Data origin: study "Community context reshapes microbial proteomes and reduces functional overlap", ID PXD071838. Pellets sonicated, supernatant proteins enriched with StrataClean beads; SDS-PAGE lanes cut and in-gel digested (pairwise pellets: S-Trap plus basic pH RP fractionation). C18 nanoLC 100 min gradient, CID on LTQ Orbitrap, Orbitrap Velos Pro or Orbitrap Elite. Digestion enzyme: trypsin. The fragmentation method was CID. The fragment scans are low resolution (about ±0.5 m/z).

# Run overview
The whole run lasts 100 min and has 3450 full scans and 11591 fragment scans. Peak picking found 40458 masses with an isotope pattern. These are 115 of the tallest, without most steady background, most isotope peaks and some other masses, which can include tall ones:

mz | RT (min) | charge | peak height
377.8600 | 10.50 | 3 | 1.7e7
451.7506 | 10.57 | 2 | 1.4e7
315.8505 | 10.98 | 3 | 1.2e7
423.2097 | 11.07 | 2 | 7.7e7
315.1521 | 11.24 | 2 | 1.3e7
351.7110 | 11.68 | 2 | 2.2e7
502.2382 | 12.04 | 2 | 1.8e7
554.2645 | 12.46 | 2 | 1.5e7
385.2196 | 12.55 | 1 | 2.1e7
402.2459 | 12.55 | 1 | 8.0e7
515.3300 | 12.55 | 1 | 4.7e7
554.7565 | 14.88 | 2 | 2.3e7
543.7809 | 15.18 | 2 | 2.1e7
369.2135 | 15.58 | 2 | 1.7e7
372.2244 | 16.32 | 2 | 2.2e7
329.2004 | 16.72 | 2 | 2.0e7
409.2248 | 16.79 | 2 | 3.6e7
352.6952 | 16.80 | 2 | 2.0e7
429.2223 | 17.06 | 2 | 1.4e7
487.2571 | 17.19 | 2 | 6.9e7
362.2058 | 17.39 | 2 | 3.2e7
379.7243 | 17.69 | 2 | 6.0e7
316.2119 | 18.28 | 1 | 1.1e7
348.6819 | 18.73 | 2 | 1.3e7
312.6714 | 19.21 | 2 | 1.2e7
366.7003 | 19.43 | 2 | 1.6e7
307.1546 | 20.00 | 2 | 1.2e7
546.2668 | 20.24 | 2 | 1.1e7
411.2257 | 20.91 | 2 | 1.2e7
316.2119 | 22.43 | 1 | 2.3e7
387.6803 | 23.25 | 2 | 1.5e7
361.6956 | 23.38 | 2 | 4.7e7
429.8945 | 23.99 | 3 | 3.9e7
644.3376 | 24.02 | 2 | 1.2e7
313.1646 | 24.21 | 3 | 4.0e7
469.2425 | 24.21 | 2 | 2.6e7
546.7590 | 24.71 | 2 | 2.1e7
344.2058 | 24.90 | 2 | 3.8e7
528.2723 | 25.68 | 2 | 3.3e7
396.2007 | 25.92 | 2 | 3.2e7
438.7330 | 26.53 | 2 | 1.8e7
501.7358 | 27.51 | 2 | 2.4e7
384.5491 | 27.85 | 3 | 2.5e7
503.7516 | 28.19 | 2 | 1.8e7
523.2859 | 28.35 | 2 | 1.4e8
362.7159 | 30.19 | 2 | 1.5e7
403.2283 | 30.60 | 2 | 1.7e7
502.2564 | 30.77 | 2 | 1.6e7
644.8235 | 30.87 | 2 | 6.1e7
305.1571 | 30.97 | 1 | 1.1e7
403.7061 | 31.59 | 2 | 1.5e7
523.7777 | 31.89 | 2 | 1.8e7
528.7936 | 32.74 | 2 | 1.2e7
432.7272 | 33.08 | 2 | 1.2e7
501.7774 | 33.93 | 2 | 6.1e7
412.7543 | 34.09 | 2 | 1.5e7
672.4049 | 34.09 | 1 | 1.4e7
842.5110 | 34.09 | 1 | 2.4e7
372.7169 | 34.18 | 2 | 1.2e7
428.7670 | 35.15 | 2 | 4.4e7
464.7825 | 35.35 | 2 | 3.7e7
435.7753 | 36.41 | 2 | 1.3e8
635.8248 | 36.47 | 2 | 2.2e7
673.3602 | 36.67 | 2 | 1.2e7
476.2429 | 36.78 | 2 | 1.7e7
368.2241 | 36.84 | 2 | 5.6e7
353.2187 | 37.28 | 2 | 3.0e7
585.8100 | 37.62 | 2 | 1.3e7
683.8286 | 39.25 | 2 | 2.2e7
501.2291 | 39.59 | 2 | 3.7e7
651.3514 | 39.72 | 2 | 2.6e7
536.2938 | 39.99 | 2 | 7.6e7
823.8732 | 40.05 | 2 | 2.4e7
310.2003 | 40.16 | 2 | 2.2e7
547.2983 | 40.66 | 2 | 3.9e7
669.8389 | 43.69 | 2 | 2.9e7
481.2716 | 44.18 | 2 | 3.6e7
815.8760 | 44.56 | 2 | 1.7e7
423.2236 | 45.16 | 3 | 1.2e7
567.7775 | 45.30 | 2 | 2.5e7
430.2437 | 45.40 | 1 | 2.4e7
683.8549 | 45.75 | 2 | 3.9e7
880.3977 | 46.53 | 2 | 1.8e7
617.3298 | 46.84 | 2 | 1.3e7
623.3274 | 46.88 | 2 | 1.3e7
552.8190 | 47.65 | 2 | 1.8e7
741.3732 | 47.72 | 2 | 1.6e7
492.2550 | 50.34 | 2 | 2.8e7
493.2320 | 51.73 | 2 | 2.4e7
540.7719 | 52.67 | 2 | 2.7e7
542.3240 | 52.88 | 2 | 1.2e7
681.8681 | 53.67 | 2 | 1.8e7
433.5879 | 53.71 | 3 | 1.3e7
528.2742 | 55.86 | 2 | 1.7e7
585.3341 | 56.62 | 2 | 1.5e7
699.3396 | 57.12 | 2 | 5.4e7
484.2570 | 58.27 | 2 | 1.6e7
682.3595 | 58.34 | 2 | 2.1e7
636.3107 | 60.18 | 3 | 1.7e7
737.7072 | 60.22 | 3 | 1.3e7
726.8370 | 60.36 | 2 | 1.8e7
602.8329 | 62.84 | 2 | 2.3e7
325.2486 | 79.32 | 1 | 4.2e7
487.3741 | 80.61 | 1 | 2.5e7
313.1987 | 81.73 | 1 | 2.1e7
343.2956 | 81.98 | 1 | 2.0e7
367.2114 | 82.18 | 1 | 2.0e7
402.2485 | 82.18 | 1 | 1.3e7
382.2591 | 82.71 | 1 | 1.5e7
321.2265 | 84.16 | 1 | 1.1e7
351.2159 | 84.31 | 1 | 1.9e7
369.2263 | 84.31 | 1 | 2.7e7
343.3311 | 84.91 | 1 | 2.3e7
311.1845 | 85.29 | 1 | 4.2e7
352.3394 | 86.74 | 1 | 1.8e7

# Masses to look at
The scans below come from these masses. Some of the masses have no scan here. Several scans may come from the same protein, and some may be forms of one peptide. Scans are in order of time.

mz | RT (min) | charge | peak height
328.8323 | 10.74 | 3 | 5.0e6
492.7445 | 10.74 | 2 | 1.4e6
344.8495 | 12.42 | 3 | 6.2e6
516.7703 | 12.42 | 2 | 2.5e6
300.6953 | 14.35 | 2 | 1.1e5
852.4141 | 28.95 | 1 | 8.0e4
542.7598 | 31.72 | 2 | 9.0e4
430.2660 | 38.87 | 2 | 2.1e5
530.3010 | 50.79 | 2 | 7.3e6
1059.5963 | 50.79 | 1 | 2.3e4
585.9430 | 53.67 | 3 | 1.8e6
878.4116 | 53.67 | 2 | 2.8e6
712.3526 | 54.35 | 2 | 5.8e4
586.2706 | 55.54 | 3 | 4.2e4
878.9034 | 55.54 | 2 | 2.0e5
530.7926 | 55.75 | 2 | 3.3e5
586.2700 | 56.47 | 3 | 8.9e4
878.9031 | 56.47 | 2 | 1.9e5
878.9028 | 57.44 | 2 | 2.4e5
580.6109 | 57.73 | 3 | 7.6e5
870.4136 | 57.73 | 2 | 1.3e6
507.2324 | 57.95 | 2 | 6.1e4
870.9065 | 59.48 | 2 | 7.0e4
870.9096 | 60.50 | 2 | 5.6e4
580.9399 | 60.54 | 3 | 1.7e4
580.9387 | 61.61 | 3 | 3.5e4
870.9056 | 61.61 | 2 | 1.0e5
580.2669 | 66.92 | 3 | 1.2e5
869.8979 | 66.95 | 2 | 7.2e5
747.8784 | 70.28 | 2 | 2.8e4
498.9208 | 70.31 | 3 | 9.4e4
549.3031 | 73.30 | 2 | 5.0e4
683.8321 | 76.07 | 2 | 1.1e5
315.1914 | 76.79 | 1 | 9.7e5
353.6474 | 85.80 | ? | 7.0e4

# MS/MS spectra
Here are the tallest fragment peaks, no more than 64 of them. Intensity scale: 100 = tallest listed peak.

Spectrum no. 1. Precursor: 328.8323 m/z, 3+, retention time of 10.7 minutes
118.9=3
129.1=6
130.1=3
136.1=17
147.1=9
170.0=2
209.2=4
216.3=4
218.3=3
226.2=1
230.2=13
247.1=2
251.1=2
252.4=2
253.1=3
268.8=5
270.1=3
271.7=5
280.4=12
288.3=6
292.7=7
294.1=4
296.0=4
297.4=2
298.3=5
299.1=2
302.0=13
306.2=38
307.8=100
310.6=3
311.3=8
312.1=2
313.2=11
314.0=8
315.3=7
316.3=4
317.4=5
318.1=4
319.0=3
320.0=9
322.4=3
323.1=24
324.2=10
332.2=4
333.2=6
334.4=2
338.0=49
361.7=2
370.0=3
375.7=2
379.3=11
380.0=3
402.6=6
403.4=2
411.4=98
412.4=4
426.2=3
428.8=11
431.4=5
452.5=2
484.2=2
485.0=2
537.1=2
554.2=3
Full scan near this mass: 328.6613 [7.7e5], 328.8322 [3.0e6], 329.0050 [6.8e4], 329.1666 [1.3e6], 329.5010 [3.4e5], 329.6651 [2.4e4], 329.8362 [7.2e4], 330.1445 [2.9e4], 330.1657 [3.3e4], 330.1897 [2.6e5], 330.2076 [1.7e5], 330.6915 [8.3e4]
Assigned peaks:
ion	m/z
y1 +K	147.1
y3 +NA	332.2
y5++ +KV	280.4
y6++ +D	338.0
y7++ +M[+15.9949]	411.4
b2 +YM[+15.9949]	311.3
b3 +D	426.2
b4 +K	554.2
prec-H2O+++	323.1
Y immonium	136.1
ID: YM[+15.9949]DKVNAK (0.99)
Source protein: Pyruvate:ferredoxin oxidoreductase (SAMN02745229_01393, A0A1M5XY24, Butyrivibrio fibrisolvens)

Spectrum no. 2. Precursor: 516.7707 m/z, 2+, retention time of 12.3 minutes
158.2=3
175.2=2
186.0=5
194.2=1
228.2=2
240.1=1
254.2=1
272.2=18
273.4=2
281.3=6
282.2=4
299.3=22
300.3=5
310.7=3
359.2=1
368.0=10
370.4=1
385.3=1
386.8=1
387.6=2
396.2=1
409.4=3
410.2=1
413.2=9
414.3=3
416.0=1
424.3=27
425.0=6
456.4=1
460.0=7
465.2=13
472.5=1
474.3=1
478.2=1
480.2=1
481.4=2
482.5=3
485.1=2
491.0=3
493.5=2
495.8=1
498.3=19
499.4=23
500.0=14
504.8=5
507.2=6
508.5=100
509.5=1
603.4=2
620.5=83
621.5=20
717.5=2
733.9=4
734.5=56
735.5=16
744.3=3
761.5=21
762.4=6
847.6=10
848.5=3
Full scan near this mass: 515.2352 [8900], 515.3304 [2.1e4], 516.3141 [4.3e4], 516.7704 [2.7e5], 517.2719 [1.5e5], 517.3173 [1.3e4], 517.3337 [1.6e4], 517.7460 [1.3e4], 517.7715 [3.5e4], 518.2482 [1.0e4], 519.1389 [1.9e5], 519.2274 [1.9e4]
Assigned peaks:
ion	m/z
y1 +R	175.2
y2 +P	272.2
y3 +H	409.4
y5 +PN	620.5
y5++	310.7
y6 +N	734.5
y6++	368.0
y7 +L	847.6
y7++	424.3
y8++ +A	460.0
b2 +NA	186.0
b3 +L	299.3
b4 +N	413.2
b7 +PNH	761.5
b3-H2O	281.3
b5-NH3	493.5
a5	482.5
b4 iso1	414.3
y5 iso1	621.5
y6 iso1	735.5
b7 iso1	762.4
y7 iso1	848.5
ID: NALNPNHPR (0.99)
Source protein: Pyruvate:ferredoxin oxidoreductase (SAMN02745229_01393, A0A1M5XY24, Butyrivibrio fibrisolvens)

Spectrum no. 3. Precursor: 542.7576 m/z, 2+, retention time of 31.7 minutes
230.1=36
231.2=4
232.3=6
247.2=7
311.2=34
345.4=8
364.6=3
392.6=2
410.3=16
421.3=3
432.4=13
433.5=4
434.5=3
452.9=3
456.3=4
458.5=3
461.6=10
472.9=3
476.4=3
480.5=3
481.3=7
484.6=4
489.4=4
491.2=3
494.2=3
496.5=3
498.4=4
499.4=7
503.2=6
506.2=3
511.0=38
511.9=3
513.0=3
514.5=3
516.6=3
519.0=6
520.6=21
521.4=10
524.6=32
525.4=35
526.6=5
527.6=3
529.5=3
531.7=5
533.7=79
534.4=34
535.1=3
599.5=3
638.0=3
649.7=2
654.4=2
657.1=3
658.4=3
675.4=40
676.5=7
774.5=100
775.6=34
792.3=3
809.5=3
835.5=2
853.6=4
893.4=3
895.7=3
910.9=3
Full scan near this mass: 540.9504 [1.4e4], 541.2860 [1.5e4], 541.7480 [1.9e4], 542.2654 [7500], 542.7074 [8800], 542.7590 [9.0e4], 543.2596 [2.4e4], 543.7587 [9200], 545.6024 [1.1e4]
Assigned peaks:
ion	m/z
y2 +GR	232.3
y3 +L	345.4
y4 +S	432.4
y6 +EN	675.4
y7 +V	774.5
y8++ +M[+15.9949]	461.6
b2 +YM[+15.9949]	311.2
b3 +V	410.3
b7	853.6
y6-NH3	658.4
b7-H2O	835.5
b8-NH3	893.4
prec-H2O++	533.7
y4 iso1	433.5
y6 iso1	676.5
y7 iso1	775.6
ID: YM[+15.9949]VENSLGR (0.99)
Source protein: site-specific DNA-methyltransferase (adenine-specific) (SAMN02745229_01200, A0A1M5WZ14, Butyrivibrio fibrisolvens)

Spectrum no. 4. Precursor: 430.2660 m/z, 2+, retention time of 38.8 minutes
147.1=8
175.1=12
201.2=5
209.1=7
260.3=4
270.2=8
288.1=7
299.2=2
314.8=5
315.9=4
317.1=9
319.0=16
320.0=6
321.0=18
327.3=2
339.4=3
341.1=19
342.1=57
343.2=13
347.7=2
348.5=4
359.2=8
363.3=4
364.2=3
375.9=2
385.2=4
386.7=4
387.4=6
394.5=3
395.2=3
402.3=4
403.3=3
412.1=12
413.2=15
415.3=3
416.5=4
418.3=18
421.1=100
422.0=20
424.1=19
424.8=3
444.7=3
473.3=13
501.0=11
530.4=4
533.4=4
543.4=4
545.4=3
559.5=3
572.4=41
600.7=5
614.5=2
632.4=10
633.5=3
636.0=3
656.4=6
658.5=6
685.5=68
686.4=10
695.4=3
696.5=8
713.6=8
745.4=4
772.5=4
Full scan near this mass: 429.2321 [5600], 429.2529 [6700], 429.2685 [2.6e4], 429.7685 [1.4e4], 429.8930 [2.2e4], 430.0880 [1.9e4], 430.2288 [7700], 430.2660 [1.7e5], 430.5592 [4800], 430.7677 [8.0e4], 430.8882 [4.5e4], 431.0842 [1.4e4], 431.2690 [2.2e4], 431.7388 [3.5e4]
Assigned peaks:
ion	m/z
y3 +VIK	359.2
y4 +N	473.3
y5 +V	572.4
y6 +L	685.5
y7 +S	772.5
b2 +SS	175.1
b3 +L	288.1
b7	713.6
b3-H2O	270.2
b7-H2O	695.4
b7-NH3	696.5
y1 or a2	147.1
prec-H2O++	421.1
y6 iso1	686.4
ID: SSLVNVIK (0.99)
Source protein: site-specific DNA-methyltransferase (adenine-specific) (SAMN02745229_01200, A0A1M5WZ14, Butyrivibrio fibrisolvens)

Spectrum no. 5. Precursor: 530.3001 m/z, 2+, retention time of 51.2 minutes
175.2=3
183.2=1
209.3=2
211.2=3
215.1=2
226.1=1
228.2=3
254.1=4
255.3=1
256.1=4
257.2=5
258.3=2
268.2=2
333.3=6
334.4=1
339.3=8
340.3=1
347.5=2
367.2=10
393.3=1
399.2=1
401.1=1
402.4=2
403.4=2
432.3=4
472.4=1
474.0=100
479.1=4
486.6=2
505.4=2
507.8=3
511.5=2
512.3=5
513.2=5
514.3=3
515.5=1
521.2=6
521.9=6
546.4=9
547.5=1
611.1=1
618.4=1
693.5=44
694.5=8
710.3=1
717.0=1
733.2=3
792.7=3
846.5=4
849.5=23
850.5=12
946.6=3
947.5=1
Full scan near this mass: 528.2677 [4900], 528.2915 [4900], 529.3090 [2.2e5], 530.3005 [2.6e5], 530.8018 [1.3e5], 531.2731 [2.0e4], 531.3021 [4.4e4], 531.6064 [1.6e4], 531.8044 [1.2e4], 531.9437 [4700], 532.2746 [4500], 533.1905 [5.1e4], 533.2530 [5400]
Assigned peaks:
ion	m/z
y1 +R	175.2
y3 +SA	333.3
y4 +V	432.3
y5 +N	546.4
y6 +F	693.5
y8 +GV	849.5
y9 +P	946.6
y9++	474.0
b2 +LP	211.2
b4 +GV	367.2
y2-H2O	228.2
a4	339.3
y5 iso1	547.5
y6 iso1	694.5
y8 iso1	850.5
y9 iso1	947.5
ID: LPGVFNVSAR (0.99)
Source protein: Pyruvate:ferredoxin oxidoreductase (SAMN02745229_01393, A0A1M5XY24, Butyrivibrio fibrisolvens)

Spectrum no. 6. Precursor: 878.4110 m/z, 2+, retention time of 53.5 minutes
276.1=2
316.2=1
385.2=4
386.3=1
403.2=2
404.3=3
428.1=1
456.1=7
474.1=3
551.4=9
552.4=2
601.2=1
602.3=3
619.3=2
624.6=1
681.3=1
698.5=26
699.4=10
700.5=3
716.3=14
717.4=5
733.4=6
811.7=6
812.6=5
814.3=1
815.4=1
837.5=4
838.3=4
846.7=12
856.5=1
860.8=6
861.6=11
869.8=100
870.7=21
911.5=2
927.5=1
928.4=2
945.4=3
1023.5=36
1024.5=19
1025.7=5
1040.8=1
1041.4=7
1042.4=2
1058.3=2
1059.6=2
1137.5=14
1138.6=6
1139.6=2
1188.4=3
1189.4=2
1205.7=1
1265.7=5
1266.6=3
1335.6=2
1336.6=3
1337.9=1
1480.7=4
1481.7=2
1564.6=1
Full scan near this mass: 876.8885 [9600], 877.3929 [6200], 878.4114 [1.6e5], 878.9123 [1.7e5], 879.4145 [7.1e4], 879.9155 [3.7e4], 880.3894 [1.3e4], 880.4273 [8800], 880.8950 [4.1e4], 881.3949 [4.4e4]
Assigned peaks:
ion	m/z
y3 +QTR	404.3
y4 +F	551.4
y5 +F	698.5
y6 +I	811.7
y8 +PD	1023.5
y9 +N	1137.5
y10 +Q	1265.7
y11 +A	1336.6
b7	733.4
b9 +PD	945.4
b5-NH3	474.1
b6-NH3	602.3
b7-NH3	716.3
b9-NH3	928.4
b10-NH3	1041.4
b11-NH3	1188.4
b12-NH3	1335.6
prec-H2O++	869.8
y4 iso1	552.4
y5 iso1	699.4
b7-NH3 iso1	717.4
y8 iso1	1024.5
b10-NH3 iso1	1042.4
y9 iso1	1138.6
b11-NH3 iso1	1189.4
y10 iso1	1266.6
ID: QM[+15.9949]GSAQNPDIFFQTR (0.99)
Source protein: Pyruvate:ferredoxin oxidoreductase (SAMN02745229_01393, A0A1M5XY24, Butyrivibrio fibrisolvens)

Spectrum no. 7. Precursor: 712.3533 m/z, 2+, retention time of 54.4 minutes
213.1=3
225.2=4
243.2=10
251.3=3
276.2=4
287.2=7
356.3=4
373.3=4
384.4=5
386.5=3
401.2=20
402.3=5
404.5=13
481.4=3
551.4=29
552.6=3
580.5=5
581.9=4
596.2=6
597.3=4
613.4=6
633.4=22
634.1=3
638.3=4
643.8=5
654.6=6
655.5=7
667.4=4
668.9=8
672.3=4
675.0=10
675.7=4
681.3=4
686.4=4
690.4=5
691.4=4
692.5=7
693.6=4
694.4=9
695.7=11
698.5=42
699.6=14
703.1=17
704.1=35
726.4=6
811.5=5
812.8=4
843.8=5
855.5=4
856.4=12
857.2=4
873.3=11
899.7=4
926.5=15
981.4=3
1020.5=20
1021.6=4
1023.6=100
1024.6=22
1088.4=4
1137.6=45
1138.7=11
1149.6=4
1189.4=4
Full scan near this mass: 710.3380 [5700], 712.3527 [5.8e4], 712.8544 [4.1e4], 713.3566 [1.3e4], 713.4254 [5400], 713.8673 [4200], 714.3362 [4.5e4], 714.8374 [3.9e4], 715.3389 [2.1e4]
Against scan 6, the neutral mass is about 332.12 Da lighter. The peaks in common include scan 6's y3, y4, y5, y6, y8 and y9. Shifted by that mass: scan 6's b7 to 401.2 (b4 here), b9 to 613.4 (b6 here).
Assigned peaks:
ion	m/z
y2 +TR	276.2
y3 +Q	404.5
y4 +F	551.4
y5 +F	698.5
y6 +I	811.5
y7 +D	926.5
y8 +P	1023.6
y9 +N	1137.6
y10++ +Q	633.4
y11++ +A	668.9
b3 +SAQ	287.2
b4 +N	401.2
b6 +PD	613.4
b7 +I	726.4
b8 +F	873.3
b9 +F	1020.5
b5-NH3	481.4
b6-NH3	596.2
b8-H2O	855.5
b8-NH3	856.4
a4	373.3
b4 iso1	402.3
y5 iso1	699.6
b8-NH3 iso1	857.2
b9 iso1	1021.6
y8 iso1	1024.6
y9 iso1	1138.7
ID: SAQNPDIFFQTR (0.99)
Source protein: Pyruvate:ferredoxin oxidoreductase (SAMN02745229_01393, A0A1M5XY24, Butyrivibrio fibrisolvens)

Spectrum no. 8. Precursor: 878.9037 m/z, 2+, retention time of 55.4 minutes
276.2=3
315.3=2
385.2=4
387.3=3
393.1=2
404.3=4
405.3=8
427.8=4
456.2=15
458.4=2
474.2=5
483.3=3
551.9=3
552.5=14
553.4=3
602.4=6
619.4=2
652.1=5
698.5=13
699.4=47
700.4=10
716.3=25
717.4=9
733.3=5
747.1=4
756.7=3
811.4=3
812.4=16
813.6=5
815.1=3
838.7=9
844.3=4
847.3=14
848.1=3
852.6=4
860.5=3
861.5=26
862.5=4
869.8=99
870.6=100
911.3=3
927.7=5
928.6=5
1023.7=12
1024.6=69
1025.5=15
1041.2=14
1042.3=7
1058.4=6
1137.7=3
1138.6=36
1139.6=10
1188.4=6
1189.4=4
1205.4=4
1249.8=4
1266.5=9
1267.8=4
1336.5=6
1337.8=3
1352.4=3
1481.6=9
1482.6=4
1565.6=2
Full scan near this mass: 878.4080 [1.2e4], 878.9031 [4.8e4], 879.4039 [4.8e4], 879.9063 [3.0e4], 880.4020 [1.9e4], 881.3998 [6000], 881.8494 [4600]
Assigned peaks:
ion	m/z
y3 +Q[+0.9840]TR	405.3
y4 +F	552.5
y5 +F	699.4
y6 +I	812.4
y8 +PD	1024.6
y9 +N	1138.6
y10 +Q	1266.5
y11 +A	1337.8
y14++ +M[+15.9949]GS	815.1
b6	619.4
b7 +N	733.3
b10 +PDI	1058.4
b11 +F	1205.4
y3-H2O	387.3
b5-NH3	474.2
b6-NH3	602.4
b7-NH3	716.3
b11-NH3	1188.4
b14-NH3	1565.6
b13 or y13	1481.6
prec-H2O++	869.8
y4 iso1	553.4
y5 iso1	700.4
b7-NH3 iso1	717.4
y6 iso1	813.6
y8 iso1	1025.5
y9 iso1	1139.6
b11-NH3 iso1	1189.4
ID: QM[+15.9949]GSAQNPDIFFQ[+0.9840]TR (0.95)
Source protein: Pyruvate:ferredoxin oxidoreductase (SAMN02745229_01393, A0A1M5XY24, Butyrivibrio fibrisolvens)

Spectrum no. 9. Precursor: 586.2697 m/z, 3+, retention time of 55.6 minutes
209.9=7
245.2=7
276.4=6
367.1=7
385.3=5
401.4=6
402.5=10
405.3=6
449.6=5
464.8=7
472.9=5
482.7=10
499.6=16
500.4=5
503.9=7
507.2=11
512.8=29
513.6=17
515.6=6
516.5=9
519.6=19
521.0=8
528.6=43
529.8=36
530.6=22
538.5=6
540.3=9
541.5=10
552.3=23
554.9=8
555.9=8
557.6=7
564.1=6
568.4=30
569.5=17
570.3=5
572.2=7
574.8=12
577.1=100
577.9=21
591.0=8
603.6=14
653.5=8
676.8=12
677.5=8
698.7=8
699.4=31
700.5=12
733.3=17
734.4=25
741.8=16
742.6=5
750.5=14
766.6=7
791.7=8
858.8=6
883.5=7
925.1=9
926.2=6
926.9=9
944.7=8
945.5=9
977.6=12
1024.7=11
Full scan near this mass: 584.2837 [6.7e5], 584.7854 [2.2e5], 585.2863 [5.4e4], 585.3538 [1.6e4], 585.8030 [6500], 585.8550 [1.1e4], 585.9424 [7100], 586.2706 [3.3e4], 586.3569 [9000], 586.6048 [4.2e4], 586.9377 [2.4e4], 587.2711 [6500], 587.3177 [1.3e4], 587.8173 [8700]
The same neutral mass as scan 8, in a different charge state and at about the same time. The peaks in common include that scan's b7, y3, y4, y5 and y8.
Assigned peaks:
ion	m/z
y3 +Q[+0.9840]TR	405.3
y4 +F	552.3
y5 +F	699.4
y8 +PDI	1024.7
y8++	512.8
b7	733.3
b9 +PD	945.5
b11++ +IF	603.6
b12++ +F	676.8
y13++ or b13++	741.8
y5 iso1	700.5
ID: QM[+15.9949]GSAQNPDIFFQ[+0.9840]TR (0.98)
Source protein: Pyruvate:ferredoxin oxidoreductase (SAMN02745229_01393, A0A1M5XY24, Butyrivibrio fibrisolvens)

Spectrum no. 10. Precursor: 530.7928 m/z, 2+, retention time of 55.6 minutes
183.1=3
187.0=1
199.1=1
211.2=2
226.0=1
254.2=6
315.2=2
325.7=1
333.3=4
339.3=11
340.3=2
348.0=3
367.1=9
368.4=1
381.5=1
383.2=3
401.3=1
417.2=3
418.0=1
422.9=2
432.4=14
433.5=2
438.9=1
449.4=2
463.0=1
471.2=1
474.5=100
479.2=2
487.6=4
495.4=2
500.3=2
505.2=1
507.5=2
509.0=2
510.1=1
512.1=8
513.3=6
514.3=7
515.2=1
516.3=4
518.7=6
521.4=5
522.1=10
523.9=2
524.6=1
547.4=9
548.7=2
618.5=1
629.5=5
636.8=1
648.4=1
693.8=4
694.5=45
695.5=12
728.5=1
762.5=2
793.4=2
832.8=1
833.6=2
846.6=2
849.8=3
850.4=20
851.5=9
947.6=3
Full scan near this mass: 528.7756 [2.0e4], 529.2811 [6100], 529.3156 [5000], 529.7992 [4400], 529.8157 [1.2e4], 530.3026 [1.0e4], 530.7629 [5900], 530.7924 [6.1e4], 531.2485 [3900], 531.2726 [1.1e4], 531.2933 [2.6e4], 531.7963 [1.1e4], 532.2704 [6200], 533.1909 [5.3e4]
Relative to scan 5, this peptide measures about 0.99 Da heavier. Recurring here: that scan's b2, b4, y3, y4 and y9++.
Assigned peaks:
ion	m/z
y3 +SAR	333.3
y4 +V	432.4
y5 +N[+0.9840]	547.4
y6 +F	694.5
y6++	348.0
y8 +GV	850.4
y9 +P	947.6
y9++	474.5
b2 +LP	211.2
b4 +GV	367.1
b5 +F	514.3
b6 +N[+0.9840]	629.5
y8-NH3	833.6
a2	183.1
a4	339.3
prec-H2O++	522.1
y4 iso1	433.5
b5 iso1	515.2
y6 iso1	695.5
y8 iso1	851.5
ID: LPGVFN[+0.9840]VSAR (0.99)
Source protein: Pyruvate:ferredoxin oxidoreductase (SAMN02745229_01393, A0A1M5XY24, Butyrivibrio fibrisolvens)

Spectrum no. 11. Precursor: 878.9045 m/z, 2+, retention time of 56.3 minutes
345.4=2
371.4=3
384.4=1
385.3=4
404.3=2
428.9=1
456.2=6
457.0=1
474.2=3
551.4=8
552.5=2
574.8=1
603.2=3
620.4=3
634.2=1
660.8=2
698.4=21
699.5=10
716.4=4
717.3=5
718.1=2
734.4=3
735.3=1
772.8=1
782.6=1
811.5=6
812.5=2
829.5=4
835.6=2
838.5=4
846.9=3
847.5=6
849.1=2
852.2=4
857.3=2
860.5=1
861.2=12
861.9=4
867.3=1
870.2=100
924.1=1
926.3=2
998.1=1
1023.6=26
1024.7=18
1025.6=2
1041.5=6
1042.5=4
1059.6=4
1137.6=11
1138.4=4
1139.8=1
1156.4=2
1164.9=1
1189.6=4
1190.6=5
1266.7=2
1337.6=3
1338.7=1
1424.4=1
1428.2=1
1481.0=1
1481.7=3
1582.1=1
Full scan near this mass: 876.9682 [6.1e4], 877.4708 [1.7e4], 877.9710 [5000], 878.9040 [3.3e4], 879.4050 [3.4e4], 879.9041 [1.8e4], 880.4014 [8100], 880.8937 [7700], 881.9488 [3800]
Against scan 6, this peptide measures about 0.99 Da heavier. Shared peaks include scan 6's y3, y4, y5, y6, y8 and y9.
Assigned peaks:
ion	m/z
y3 +QTR	404.3
y4 +F	551.4
y5 +F	698.4
y6 +I	811.5
y8 +PD	1023.6
y9 +N	1137.6
y11 +AQ[+0.9840]	1337.6
b6	620.4
b7 +N	734.4
b10 +PDI	1059.6
b5-NH3	474.2
b6-NH3	603.2
b7-H2O	716.4
b7-NH3	717.3
b10-H2O	1041.5
b11-NH3	1189.6
prec-H2O++	870.2
y4 iso1	552.5
y5 iso1	699.5
b7-NH3 iso1	718.1
b7 iso1	735.3
y6 iso1	812.5
y8 iso1	1024.7
y9 iso1	1138.4
y11 iso1	1338.7
ID: QM[+15.9949]GSAQ[+0.9840]NPDIFFQTR (0.95)
Source protein: Pyruvate:ferredoxin oxidoreductase (SAMN02745229_01393, A0A1M5XY24, Butyrivibrio fibrisolvens)

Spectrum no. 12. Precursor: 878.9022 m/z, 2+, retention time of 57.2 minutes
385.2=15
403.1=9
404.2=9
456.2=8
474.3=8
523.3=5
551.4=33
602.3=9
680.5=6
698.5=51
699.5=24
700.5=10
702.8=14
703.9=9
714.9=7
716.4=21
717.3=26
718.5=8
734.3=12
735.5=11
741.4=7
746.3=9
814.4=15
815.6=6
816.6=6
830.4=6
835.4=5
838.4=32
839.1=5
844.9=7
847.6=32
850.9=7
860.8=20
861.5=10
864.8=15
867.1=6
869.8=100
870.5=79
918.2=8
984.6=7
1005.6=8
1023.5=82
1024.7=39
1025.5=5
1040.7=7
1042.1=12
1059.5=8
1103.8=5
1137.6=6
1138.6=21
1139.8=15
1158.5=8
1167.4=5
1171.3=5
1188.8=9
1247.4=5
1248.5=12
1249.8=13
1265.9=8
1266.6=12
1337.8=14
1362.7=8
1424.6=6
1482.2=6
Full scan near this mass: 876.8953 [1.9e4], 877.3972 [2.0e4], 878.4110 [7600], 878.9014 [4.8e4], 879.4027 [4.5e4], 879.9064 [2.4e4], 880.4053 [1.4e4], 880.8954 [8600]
The same precursor as scan 8, but 2 min later. A modification may sit on another residue here, which would move the fragments between the two sites. Recurring here: that scan's y9, y10 and y11.
Assigned peaks:
ion	m/z
y3 +QTR	404.2
y4 +F	551.4
y5 +F	698.5
y8 +PDI	1023.5
y9 +N[+0.9840]	1138.6
y10 +Q	1266.6
y11 +A	1337.8
y13++ +GS	741.4
b7	734.3
b10 +PDI	1059.5
y5-H2O	680.5
y8-H2O	1005.6
b4-NH3	403.1
b5-NH3	474.3
b6-NH3	602.3
b7-H2O	716.4
b7-NH3	717.3
prec-H2O++	869.8
y5 iso1	699.5
b7-NH3 iso1	718.5
y9 iso1	1139.8
ID: QM[+15.9949]GSAQN[+0.9840]PDIFFQTR (0.80) / QM[+15.9949]GSAQ[+0.9840]NPDIFFQTR (0.15)
Source protein: Pyruvate:ferredoxin oxidoreductase (SAMN02745229_01393, A0A1M5XY24, Butyrivibrio fibrisolvens)

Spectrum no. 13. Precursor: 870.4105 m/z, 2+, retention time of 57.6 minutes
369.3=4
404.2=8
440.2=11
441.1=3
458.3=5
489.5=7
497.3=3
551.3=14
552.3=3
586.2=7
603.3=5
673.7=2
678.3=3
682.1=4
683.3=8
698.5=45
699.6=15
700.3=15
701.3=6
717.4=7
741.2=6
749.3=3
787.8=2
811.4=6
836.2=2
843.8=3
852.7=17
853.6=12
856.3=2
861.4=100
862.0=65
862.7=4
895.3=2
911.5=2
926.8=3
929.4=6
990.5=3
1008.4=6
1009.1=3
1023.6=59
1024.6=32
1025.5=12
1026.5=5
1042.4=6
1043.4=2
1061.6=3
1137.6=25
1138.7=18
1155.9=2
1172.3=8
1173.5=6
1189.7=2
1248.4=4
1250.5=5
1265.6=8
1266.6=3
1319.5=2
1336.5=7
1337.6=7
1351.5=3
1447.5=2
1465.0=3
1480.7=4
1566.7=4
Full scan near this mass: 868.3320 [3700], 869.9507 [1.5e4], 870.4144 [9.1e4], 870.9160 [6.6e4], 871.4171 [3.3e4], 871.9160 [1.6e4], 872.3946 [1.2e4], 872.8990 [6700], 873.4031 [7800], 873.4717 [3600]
Against scan 6, the neutral mass is about 16.00 Da lighter. Recurring here: that scan's y4, y5, y6, y8, y9 and y10. Shifted by that mass: that scan's b7 to 717.4, b9 to 929.4.
Assigned peaks:
ion	m/z
y4	551.3
y5 +F	698.5
y6 +I	811.4
y8 +PD	1023.6
y9 +N	1137.6
y10 +Q	1265.6
y13 +GSA	1480.7
b6	603.3
b7 +N	717.4
b9 +PD	929.4
b10 +I	1042.4
b11 +F	1189.7
b12 +F	1336.5
b5-NH3	458.3
b6-NH3	586.2
b7-NH3	700.3
b9-H2O	911.5
prec-H2O++	861.4
y4 iso1	552.3
y5 iso1	699.6
b7-NH3 iso1	701.3
y8 iso1	1024.6
b10 iso1	1043.4
y9 iso1	1138.7
y10 iso1	1266.6
b12 iso1	1337.6
ID: QMGSAQNPDIFFQTR (0.99)
Source protein: Pyruvate:ferredoxin oxidoreductase (SAMN02745229_01393, A0A1M5XY24, Butyrivibrio fibrisolvens)

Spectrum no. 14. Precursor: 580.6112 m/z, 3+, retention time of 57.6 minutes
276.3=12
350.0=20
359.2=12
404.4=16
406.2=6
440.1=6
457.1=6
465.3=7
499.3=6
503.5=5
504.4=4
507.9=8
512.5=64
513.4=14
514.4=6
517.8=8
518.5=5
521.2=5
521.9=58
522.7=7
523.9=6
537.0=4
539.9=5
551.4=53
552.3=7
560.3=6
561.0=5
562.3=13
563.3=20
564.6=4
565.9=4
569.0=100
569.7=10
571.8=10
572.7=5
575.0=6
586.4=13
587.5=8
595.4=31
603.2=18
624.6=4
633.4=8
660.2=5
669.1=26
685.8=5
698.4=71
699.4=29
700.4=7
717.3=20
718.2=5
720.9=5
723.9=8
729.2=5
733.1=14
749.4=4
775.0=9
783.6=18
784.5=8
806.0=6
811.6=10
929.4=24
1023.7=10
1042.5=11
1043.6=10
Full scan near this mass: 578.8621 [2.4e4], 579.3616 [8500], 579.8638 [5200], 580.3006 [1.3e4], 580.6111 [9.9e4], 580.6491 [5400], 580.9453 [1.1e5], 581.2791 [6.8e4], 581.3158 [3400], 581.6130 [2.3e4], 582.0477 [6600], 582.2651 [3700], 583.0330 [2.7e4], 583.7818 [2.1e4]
The same neutral mass as scan 13, in a different charge state and at about the same time. Shared peaks include that scan's b6, b7, b9, b10, y4, y5, y6 and y8.
Assigned peaks:
ion	m/z
y2 +TR	276.3
y3 +Q	404.4
y4 +F	551.4
y5 +F	698.4
y6 +I	811.6
y8 +PD	1023.7
y8++	512.5
y9++ +N	569.0
y10++ +Q	633.4
b6	603.2
b7 +N	717.3
b7++	359.2
b9 +PD	929.4
b9++	465.3
b10 +I	1042.5
b10++	521.9
b11++ +F	595.4
b13++ +FQ	733.1
b14++ +T	783.6
y5++ or b7-H2O++	350.0
b11-H2O++ or b6-NH3	586.4
y11++ or b12++	669.1
y4 iso1	552.3
y5 iso1	699.4
b7 iso1	718.2
ID: QMGSAQNPDIFFQTR (0.99)
Source protein: Pyruvate:ferredoxin oxidoreductase (SAMN02745229_01393, A0A1M5XY24, Butyrivibrio fibrisolvens)

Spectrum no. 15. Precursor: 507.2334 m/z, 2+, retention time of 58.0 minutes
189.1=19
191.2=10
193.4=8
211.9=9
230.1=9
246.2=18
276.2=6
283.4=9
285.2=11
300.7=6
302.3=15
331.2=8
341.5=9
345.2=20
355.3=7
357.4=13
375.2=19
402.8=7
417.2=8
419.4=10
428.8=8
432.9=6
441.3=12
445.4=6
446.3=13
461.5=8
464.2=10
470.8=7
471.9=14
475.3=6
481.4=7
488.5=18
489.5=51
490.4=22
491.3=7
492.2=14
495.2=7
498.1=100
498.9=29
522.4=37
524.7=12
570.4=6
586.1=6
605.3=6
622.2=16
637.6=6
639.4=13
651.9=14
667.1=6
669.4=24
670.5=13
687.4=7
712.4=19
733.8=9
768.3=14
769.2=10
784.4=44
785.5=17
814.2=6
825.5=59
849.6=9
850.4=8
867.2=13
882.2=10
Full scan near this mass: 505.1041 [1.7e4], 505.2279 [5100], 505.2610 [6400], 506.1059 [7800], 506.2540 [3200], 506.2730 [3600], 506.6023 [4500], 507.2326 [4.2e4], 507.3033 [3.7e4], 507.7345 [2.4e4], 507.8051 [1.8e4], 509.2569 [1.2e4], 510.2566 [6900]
Assigned peaks:
ion	m/z
y2 +VK	246.2
y3 +E	375.2
y4 +F	522.4
y5 +F	669.4
y6 +D	784.4
b2 +DN	230.1
b3 +D	345.2
b4 +F	492.2
b5 +F	639.4
b6 +E	768.3
b4-NH3	475.3
b5-NH3	622.2
a4	464.2
prec-H2O++	498.1
y5 iso1	670.5
y6 iso1	785.5
ID: DNDFFEVK (0.99)
Source protein: site-specific DNA-methyltransferase (adenine-specific) (SAMN02745229_01200, A0A1M5WZ14, Butyrivibrio fibrisolvens)

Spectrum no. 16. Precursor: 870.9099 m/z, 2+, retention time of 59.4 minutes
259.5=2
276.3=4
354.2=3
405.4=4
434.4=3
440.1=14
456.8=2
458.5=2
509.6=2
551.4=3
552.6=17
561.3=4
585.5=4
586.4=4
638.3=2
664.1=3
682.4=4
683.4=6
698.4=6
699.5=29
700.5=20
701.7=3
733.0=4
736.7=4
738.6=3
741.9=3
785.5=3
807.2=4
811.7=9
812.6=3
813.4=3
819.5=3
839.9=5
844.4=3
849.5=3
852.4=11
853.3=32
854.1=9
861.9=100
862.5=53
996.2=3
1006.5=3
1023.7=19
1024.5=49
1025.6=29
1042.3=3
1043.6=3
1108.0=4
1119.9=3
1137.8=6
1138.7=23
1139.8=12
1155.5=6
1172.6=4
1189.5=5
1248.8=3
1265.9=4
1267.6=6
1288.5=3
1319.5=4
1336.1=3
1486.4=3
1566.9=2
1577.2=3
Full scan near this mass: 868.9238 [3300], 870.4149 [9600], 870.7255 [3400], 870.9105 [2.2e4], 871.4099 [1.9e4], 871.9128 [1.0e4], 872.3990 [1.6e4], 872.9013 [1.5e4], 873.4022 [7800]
Assigned peaks:
ion	m/z
y2 +TR	276.3
y4 +FQ	551.4
y5 +F	698.4
y6 +I	811.7
y8 +PD	1023.7
y9 +N	1137.8
y10 +Q	1265.9
y10-NH3	1248.8
b5-NH3	458.5
b6-H2O	585.5
b6-NH3	586.4
b7-H2O	699.5
b10-H2O	1024.5
b11-NH3	1172.6
prec-H2O++	861.9
y6 iso1	812.6
ID: QMGSAQNPDIFFQTR with an M+1 precursor (0.75) / QMGSAQNPDIFFQ[+0.9840]TR (0.15)
Source protein: Pyruvate:ferredoxin oxidoreductase (SAMN02745229_01393, A0A1M5XY24, Butyrivibrio fibrisolvens)

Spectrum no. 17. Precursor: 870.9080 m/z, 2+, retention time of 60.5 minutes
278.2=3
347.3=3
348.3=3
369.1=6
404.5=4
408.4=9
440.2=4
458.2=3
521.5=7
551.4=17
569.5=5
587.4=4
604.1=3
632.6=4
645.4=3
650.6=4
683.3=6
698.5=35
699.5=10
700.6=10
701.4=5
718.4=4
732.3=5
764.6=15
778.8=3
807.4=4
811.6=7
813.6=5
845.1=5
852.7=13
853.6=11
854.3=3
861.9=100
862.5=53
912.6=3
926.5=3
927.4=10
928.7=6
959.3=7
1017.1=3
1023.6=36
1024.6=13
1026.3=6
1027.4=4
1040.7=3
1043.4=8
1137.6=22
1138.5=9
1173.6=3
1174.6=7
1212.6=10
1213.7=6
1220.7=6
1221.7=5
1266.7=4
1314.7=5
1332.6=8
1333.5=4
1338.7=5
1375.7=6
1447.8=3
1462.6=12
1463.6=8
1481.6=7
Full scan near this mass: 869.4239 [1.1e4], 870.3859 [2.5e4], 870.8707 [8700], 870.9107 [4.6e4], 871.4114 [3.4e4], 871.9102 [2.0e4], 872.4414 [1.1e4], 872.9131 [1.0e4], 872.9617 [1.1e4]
Against scan 14, this peptide measures about 0.99 Da heavier. Shared peaks include that scan's y4, y5, y6, y8 and y9++.
Assigned peaks:
ion	m/z
y4	551.4
y5 +F	698.5
y6 +I	811.6
y7 +D	926.5
y8 +P	1023.6
y9 +N	1137.6
y9++	569.5
y10 +Q[+0.9840]	1266.7
y13 +GSA	1481.6
b6	604.1
b7 +N	718.4
b10 +PDI	1043.4
b5-NH3	458.2
b6-NH3	587.4
b11-NH3	1173.6
prec-H2O++	861.9
y5 iso1	699.5
y8 iso1	1024.6
y9 iso1	1138.5
ID: QMGSAQ[+0.9840]NPDIFFQTR (0.95)
Source protein: Pyruvate:ferredoxin oxidoreductase (SAMN02745229_01393, A0A1M5XY24, Butyrivibrio fibrisolvens)

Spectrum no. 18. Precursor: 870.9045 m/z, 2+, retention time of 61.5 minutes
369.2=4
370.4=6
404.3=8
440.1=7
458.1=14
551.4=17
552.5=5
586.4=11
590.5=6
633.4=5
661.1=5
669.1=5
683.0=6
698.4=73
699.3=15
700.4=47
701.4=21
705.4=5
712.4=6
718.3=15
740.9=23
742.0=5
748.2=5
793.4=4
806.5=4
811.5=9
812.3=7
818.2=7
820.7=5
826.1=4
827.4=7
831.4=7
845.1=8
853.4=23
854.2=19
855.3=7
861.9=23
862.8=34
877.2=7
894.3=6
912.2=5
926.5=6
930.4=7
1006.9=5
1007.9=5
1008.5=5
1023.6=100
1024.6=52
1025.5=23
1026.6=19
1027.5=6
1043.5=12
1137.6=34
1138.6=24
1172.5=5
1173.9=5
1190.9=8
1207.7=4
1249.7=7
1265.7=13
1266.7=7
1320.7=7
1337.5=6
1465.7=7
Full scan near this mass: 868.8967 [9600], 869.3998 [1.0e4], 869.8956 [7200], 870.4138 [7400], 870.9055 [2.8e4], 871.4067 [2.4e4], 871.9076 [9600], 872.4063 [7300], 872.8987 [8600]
Same precursor as scan 17. A modification may sit on another residue here, which would move the fragments between the two sites. Recurring here: that scan's b7, b10, y4, y5, y6, y7, y8 and y9.
Assigned peaks:
ion	m/z
y3 +QTR	404.3
y4 +F	551.4
y5 +F	698.4
y6 +I	811.5
y7 +D	926.5
y8 +P	1023.6
y9 +N	1137.6
y10 +Q	1265.7
y10++	633.4
y11++ +A	669.1
y12++ +S	712.4
y13++ +G	740.9
y14++ +M	806.5
b7	718.3
b9 +PD	930.4
b10 +I	1043.5
b13 +FFQ	1465.7
y6-H2O	793.4
b5-H2O	458.1
b6-H2O	586.4
b7-H2O	700.4
b11-H2O	1172.5
b12-NH3	1320.7
prec-H2O++	861.9
prec-NH3++	862.8
y4 iso1	552.5
y5 iso1	699.3
b7-H2O iso1	701.4
y8 iso1	1024.6
y9 iso1	1138.6
y10 iso1	1266.7
ID: Q[+0.9840]MGSAQNPDIFFQTR (0.98)
Source protein: Pyruvate:ferredoxin oxidoreductase (SAMN02745229_01393, A0A1M5XY24, Butyrivibrio fibrisolvens)

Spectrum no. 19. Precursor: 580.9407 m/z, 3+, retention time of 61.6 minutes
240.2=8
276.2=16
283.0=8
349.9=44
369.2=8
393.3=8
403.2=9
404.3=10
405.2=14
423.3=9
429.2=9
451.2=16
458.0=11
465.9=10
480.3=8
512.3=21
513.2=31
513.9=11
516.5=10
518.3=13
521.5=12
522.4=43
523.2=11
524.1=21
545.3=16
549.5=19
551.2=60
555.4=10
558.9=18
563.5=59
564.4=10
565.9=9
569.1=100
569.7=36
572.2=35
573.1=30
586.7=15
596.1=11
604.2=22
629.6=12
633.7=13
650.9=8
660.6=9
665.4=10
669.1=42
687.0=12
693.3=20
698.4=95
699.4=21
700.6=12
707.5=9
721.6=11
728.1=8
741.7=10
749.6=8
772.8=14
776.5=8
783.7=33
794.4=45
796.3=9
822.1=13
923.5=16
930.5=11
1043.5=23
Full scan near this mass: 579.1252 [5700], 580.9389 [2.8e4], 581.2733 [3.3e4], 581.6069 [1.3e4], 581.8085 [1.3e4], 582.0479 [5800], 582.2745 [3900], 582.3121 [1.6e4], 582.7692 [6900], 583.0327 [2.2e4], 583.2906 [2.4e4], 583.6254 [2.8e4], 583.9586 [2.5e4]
Same neutral mass as scan 17, at another charge. A modification may sit on another residue here, which would move the fragments between the two sites. Shared peaks include scan 17's b6, b10, y4, y5 and y9++.
Assigned peaks:
ion	m/z
y2 +TR	276.2
y3 +Q	404.3
y4 +F	551.2
y5 +F	698.4
y5++	349.9
y8++ +PDI	512.3
y9++ +N	569.1
y10++ +Q	633.7
y11++ +A	669.1
b4	405.2
b6 +AQ	604.2
b9 +NPD	930.5
b9++	465.9
b10 +I	1043.5
b10++	522.4
b11++ +F	596.1
b14++ +FQT	783.7
b10-H2O++	513.2
b11-H2O++	586.7
y5 iso1	699.4
ID: Q[+0.9840]MGSAQNPDIFFQTR (0.60) / QMGSAQ[+0.9840]NPDIFFQTR (0.25) / QMGSAQN[+0.9840]PDIFFQTR (0.10)
Source protein: Pyruvate:ferredoxin oxidoreductase (SAMN02745229_01393, A0A1M5XY24, Butyrivibrio fibrisolvens)

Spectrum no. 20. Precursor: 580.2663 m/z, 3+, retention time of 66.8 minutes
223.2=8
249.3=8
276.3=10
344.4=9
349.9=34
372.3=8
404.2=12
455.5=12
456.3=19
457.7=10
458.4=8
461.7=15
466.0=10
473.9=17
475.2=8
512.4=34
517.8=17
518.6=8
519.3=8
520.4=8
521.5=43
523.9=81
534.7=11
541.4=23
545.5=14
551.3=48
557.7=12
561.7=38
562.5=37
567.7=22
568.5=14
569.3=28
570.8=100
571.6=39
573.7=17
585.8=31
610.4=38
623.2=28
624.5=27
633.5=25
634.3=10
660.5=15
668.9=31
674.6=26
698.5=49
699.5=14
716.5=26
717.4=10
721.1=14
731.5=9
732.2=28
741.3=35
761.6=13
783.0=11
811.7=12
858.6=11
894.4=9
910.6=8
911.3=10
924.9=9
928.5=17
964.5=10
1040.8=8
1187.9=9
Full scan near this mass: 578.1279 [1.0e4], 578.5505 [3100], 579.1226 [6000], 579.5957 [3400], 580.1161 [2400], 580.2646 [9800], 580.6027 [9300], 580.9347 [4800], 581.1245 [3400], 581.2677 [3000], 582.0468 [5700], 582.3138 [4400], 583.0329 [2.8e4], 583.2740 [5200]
Compared with scan 6, this peptide measures about 17.03 Da lighter. The peaks in common include scan 6's y3, y4, y5 and y6. Shifted by that mass: scan 6's b7 to 716.5, b9 to 928.5.
Assigned peaks:
ion	m/z
y2 +TR	276.3
y3 +Q	404.2
y4 +F	551.3
y5 +F	698.5
y6 +I	811.7
y8++ +PD	512.4
y9++ +N	569.3
y10++ +Q	633.5
y13++ +GSA	741.3
b7	716.5
b9 +PD	928.5
b10++ +I	521.5
b14++	783.0
y10-H2O++	624.5
b9-H2O	910.6
b11-H2O++	585.8
b7-H2O++ or y5++	349.9
y5 iso1	699.5
b7 iso1	717.4
ID: [-17.0265]-QM[+15.9949]GSAQNPDIFFQTR (0.99)
Source protein: Pyruvate:ferredoxin oxidoreductase (SAMN02745229_01393, A0A1M5XY24, Butyrivibrio fibrisolvens)

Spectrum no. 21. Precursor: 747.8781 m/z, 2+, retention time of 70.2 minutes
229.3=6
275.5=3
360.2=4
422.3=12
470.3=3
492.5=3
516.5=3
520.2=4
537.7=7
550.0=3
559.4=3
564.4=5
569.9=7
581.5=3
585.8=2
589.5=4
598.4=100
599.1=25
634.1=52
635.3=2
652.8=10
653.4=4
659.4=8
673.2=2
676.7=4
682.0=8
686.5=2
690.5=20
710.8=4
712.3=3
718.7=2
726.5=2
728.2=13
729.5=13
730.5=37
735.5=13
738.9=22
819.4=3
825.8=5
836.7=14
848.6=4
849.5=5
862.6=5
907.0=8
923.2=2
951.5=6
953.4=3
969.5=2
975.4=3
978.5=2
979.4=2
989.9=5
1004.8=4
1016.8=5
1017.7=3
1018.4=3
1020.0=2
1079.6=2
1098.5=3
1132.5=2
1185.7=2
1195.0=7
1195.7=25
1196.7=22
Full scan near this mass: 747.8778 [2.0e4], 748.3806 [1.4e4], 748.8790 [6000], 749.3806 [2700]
Assigned peaks:
ion	m/z
y3 +FKK	422.3
y7	836.7
y8 +D	951.5
y9 +F	1098.5
y10 +P	1195.7
y10++	598.4
y11++ +A	634.1
y12++ +L	690.5
b2 +DL	229.3
b6	659.4
b7 +A	730.5
a5	516.5
prec-H2O++	738.9
y10 iso1	1196.7
ID: DLAPFDAIDDFKK (0.99)
Source protein: Pyruvate:ferredoxin oxidoreductase (SAMN02745229_01393, A0A1M5XY24, Butyrivibrio fibrisolvens)

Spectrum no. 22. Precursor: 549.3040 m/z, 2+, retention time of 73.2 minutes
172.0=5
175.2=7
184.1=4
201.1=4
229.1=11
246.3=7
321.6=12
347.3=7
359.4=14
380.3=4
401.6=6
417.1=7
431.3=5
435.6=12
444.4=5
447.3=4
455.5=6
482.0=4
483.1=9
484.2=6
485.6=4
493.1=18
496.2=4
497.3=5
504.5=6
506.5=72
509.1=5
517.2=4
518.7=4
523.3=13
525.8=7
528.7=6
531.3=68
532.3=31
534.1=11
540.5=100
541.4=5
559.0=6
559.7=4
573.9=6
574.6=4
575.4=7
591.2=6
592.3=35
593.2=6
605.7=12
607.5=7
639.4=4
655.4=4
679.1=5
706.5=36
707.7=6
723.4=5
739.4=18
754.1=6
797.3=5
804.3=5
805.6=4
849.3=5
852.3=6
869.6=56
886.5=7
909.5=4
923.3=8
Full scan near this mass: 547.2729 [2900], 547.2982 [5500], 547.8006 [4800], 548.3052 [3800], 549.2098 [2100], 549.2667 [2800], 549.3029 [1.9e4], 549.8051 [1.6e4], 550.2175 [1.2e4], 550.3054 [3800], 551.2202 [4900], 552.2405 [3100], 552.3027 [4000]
Assigned peaks:
ion	m/z
y1 +R	175.2
y2 +A	246.3
y3 +I	359.4
y4 +F	506.5
y5 +V	605.7
y6 +T	706.5
y7 +Y	869.6
y7++	435.6
b2 +DL	229.1
b4 +YT	493.1
b5 +V	592.3
b6 +F	739.4
y8-H2O++	483.1
a2	201.1
prec-H2O++	540.5
b5 iso1	593.2
y6 iso1	707.7
ID: DLYTVFIAR (0.99)
Source protein: site-specific DNA-methyltransferase (adenine-specific) (SAMN02745229_01200, A0A1M5WZ14, Butyrivibrio fibrisolvens)

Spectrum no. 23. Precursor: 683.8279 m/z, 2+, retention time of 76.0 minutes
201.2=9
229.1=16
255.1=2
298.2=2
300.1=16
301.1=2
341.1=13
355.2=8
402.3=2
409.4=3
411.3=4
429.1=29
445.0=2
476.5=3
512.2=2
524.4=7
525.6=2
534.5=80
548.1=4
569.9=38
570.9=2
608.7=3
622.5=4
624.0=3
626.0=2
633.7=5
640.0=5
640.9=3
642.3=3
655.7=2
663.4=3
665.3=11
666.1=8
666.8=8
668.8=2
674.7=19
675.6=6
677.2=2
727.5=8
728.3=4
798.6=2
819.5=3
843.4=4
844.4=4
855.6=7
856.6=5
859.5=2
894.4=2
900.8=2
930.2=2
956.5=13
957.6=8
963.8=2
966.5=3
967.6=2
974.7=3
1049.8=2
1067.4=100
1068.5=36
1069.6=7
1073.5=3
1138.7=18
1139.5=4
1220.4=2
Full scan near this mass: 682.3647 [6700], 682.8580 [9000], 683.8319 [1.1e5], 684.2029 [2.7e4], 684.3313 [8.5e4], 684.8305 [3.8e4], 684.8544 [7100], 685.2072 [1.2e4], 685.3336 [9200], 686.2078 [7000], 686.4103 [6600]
Compared with scan 21, the neutral mass is about 128.10 Da lighter. The peaks in common include that scan's b2. Moved by the same mass, divided by the ion's charge: that scan's y10 to 1067.4 (y9 here), y10++ to 534.5 (y9++ here), y11++ to 569.9 (y10++ here).
Assigned peaks:
ion	m/z
y3 +DFK	409.4
y4 +D	524.4
y9	1067.4
y9++	534.5
y10 +A	1138.7
y10++	569.9
b2 +DL	229.1
b3 +A	300.1
b8	843.4
b10 +DD	1073.5
b11 +F	1220.4
a2	201.2
prec-H2O++	674.7
y9 iso1	1068.5
y10 iso1	1139.5
ID: DLAPFDAIDDFK (0.98)
Source protein: Pyruvate:ferredoxin oxidoreductase (SAMN02745229_01393, A0A1M5XY24, Butyrivibrio fibrisolvens)

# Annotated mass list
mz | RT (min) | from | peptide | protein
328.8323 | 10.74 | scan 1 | YM[+15.9949]DKVNAK | Pyruvate:ferredoxin oxidoreductase (A0A1M5XY24)
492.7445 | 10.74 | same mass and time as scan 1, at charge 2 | YM[+15.9949]DKVNAK | Pyruvate:ferredoxin oxidoreductase (A0A1M5XY24)
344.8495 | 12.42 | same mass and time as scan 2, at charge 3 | NALNPNHPR | Pyruvate:ferredoxin oxidoreductase (A0A1M5XY24)
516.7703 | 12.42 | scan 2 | NALNPNHPR | Pyruvate:ferredoxin oxidoreductase (A0A1M5XY24)
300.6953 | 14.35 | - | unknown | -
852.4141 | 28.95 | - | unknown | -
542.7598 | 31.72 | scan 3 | YM[+15.9949]VENSLGR | site-specific DNA-methyltransferase (adenine-specific) (A0A1M5WZ14)
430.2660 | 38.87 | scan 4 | SSLVNVIK | site-specific DNA-methyltransferase (adenine-specific) (A0A1M5WZ14)
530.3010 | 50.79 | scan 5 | LPGVFNVSAR | Pyruvate:ferredoxin oxidoreductase (A0A1M5XY24)
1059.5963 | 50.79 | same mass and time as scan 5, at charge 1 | LPGVFNVSAR | Pyruvate:ferredoxin oxidoreductase (A0A1M5XY24)
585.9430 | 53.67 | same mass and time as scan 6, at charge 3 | QM[+15.9949]GSAQNPDIFFQTR | Pyruvate:ferredoxin oxidoreductase (A0A1M5XY24)
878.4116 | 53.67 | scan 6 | QM[+15.9949]GSAQNPDIFFQTR | Pyruvate:ferredoxin oxidoreductase (A0A1M5XY24)
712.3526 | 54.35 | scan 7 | SAQNPDIFFQTR | Pyruvate:ferredoxin oxidoreductase (A0A1M5XY24)
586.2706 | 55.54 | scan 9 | QM[+15.9949]GSAQNPDIFFQ[+0.9840]TR | Pyruvate:ferredoxin oxidoreductase (A0A1M5XY24)
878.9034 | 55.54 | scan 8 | QM[+15.9949]GSAQNPDIFFQ[+0.9840]TR | Pyruvate:ferredoxin oxidoreductase (A0A1M5XY24)
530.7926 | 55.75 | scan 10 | LPGVFN[+0.9840]VSAR | Pyruvate:ferredoxin oxidoreductase (A0A1M5XY24)
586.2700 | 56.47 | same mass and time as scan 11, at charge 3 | QM[+15.9949]GSAQ[+0.9840]NPDIFFQTR | Pyruvate:ferredoxin oxidoreductase (A0A1M5XY24)
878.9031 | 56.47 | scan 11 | QM[+15.9949]GSAQ[+0.9840]NPDIFFQTR | Pyruvate:ferredoxin oxidoreductase (A0A1M5XY24)
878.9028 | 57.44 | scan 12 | QM[+15.9949]GSAQN[+0.9840]PDIFFQTR (site uncertain) | Pyruvate:ferredoxin oxidoreductase (A0A1M5XY24)
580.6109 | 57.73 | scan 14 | QMGSAQNPDIFFQTR | Pyruvate:ferredoxin oxidoreductase (A0A1M5XY24)
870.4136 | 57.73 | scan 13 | QMGSAQNPDIFFQTR | Pyruvate:ferredoxin oxidoreductase (A0A1M5XY24)
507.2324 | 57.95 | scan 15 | DNDFFEVK | site-specific DNA-methyltransferase (adenine-specific) (A0A1M5WZ14)
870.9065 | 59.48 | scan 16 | QMGSAQNPDIFFQTR with an M+1 precursor (uncertain) | Pyruvate:ferredoxin oxidoreductase (A0A1M5XY24)
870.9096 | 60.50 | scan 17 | QMGSAQ[+0.9840]NPDIFFQTR | Pyruvate:ferredoxin oxidoreductase (A0A1M5XY24)
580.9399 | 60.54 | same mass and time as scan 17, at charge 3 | QMGSAQ[+0.9840]NPDIFFQTR | Pyruvate:ferredoxin oxidoreductase (A0A1M5XY24)
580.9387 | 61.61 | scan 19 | Q[+0.9840]MGSAQNPDIFFQTR (site uncertain) | Pyruvate:ferredoxin oxidoreductase (A0A1M5XY24)
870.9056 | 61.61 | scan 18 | Q[+0.9840]MGSAQNPDIFFQTR | Pyruvate:ferredoxin oxidoreductase (A0A1M5XY24)
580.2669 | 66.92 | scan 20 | [-17.0265]-QM[+15.9949]GSAQNPDIFFQTR | Pyruvate:ferredoxin oxidoreductase (A0A1M5XY24)
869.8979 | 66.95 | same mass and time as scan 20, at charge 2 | [-17.0265]-QM[+15.9949]GSAQNPDIFFQTR | Pyruvate:ferredoxin oxidoreductase (A0A1M5XY24)
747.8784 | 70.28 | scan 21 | DLAPFDAIDDFKK | Pyruvate:ferredoxin oxidoreductase (A0A1M5XY24)
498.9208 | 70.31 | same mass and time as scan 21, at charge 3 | DLAPFDAIDDFKK | Pyruvate:ferredoxin oxidoreductase (A0A1M5XY24)
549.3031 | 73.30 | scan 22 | DLYTVFIAR | site-specific DNA-methyltransferase (adenine-specific) (A0A1M5WZ14)
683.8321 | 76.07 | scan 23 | DLAPFDAIDDFK | Pyruvate:ferredoxin oxidoreductase (A0A1M5XY24)
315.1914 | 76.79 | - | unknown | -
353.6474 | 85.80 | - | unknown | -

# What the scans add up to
- Scans 1, 2, 5, 6, 7, 8, 9, 10, 11, 12, 13, 14, 16, 17, 18, 19, 20, 21 and 23: 7 peptides of Pyruvate:ferredoxin oxidoreductase (SAMN02745229_01393, A0A1M5XY24, Butyrivibrio fibrisolvens). These scans cover residues 105-114, 193-229 and 246-253 of its 1177 residues.
- Scans 3, 4, 15 and 22: 4 peptides of site-specific DNA-methyltransferase (adenine-specific) (SAMN02745229_01200, A0A1M5WZ14, Butyrivibrio fibrisolvens). These scans cover residues 68-75, 270-278, 539-547 and 645-652 of its 886 residues.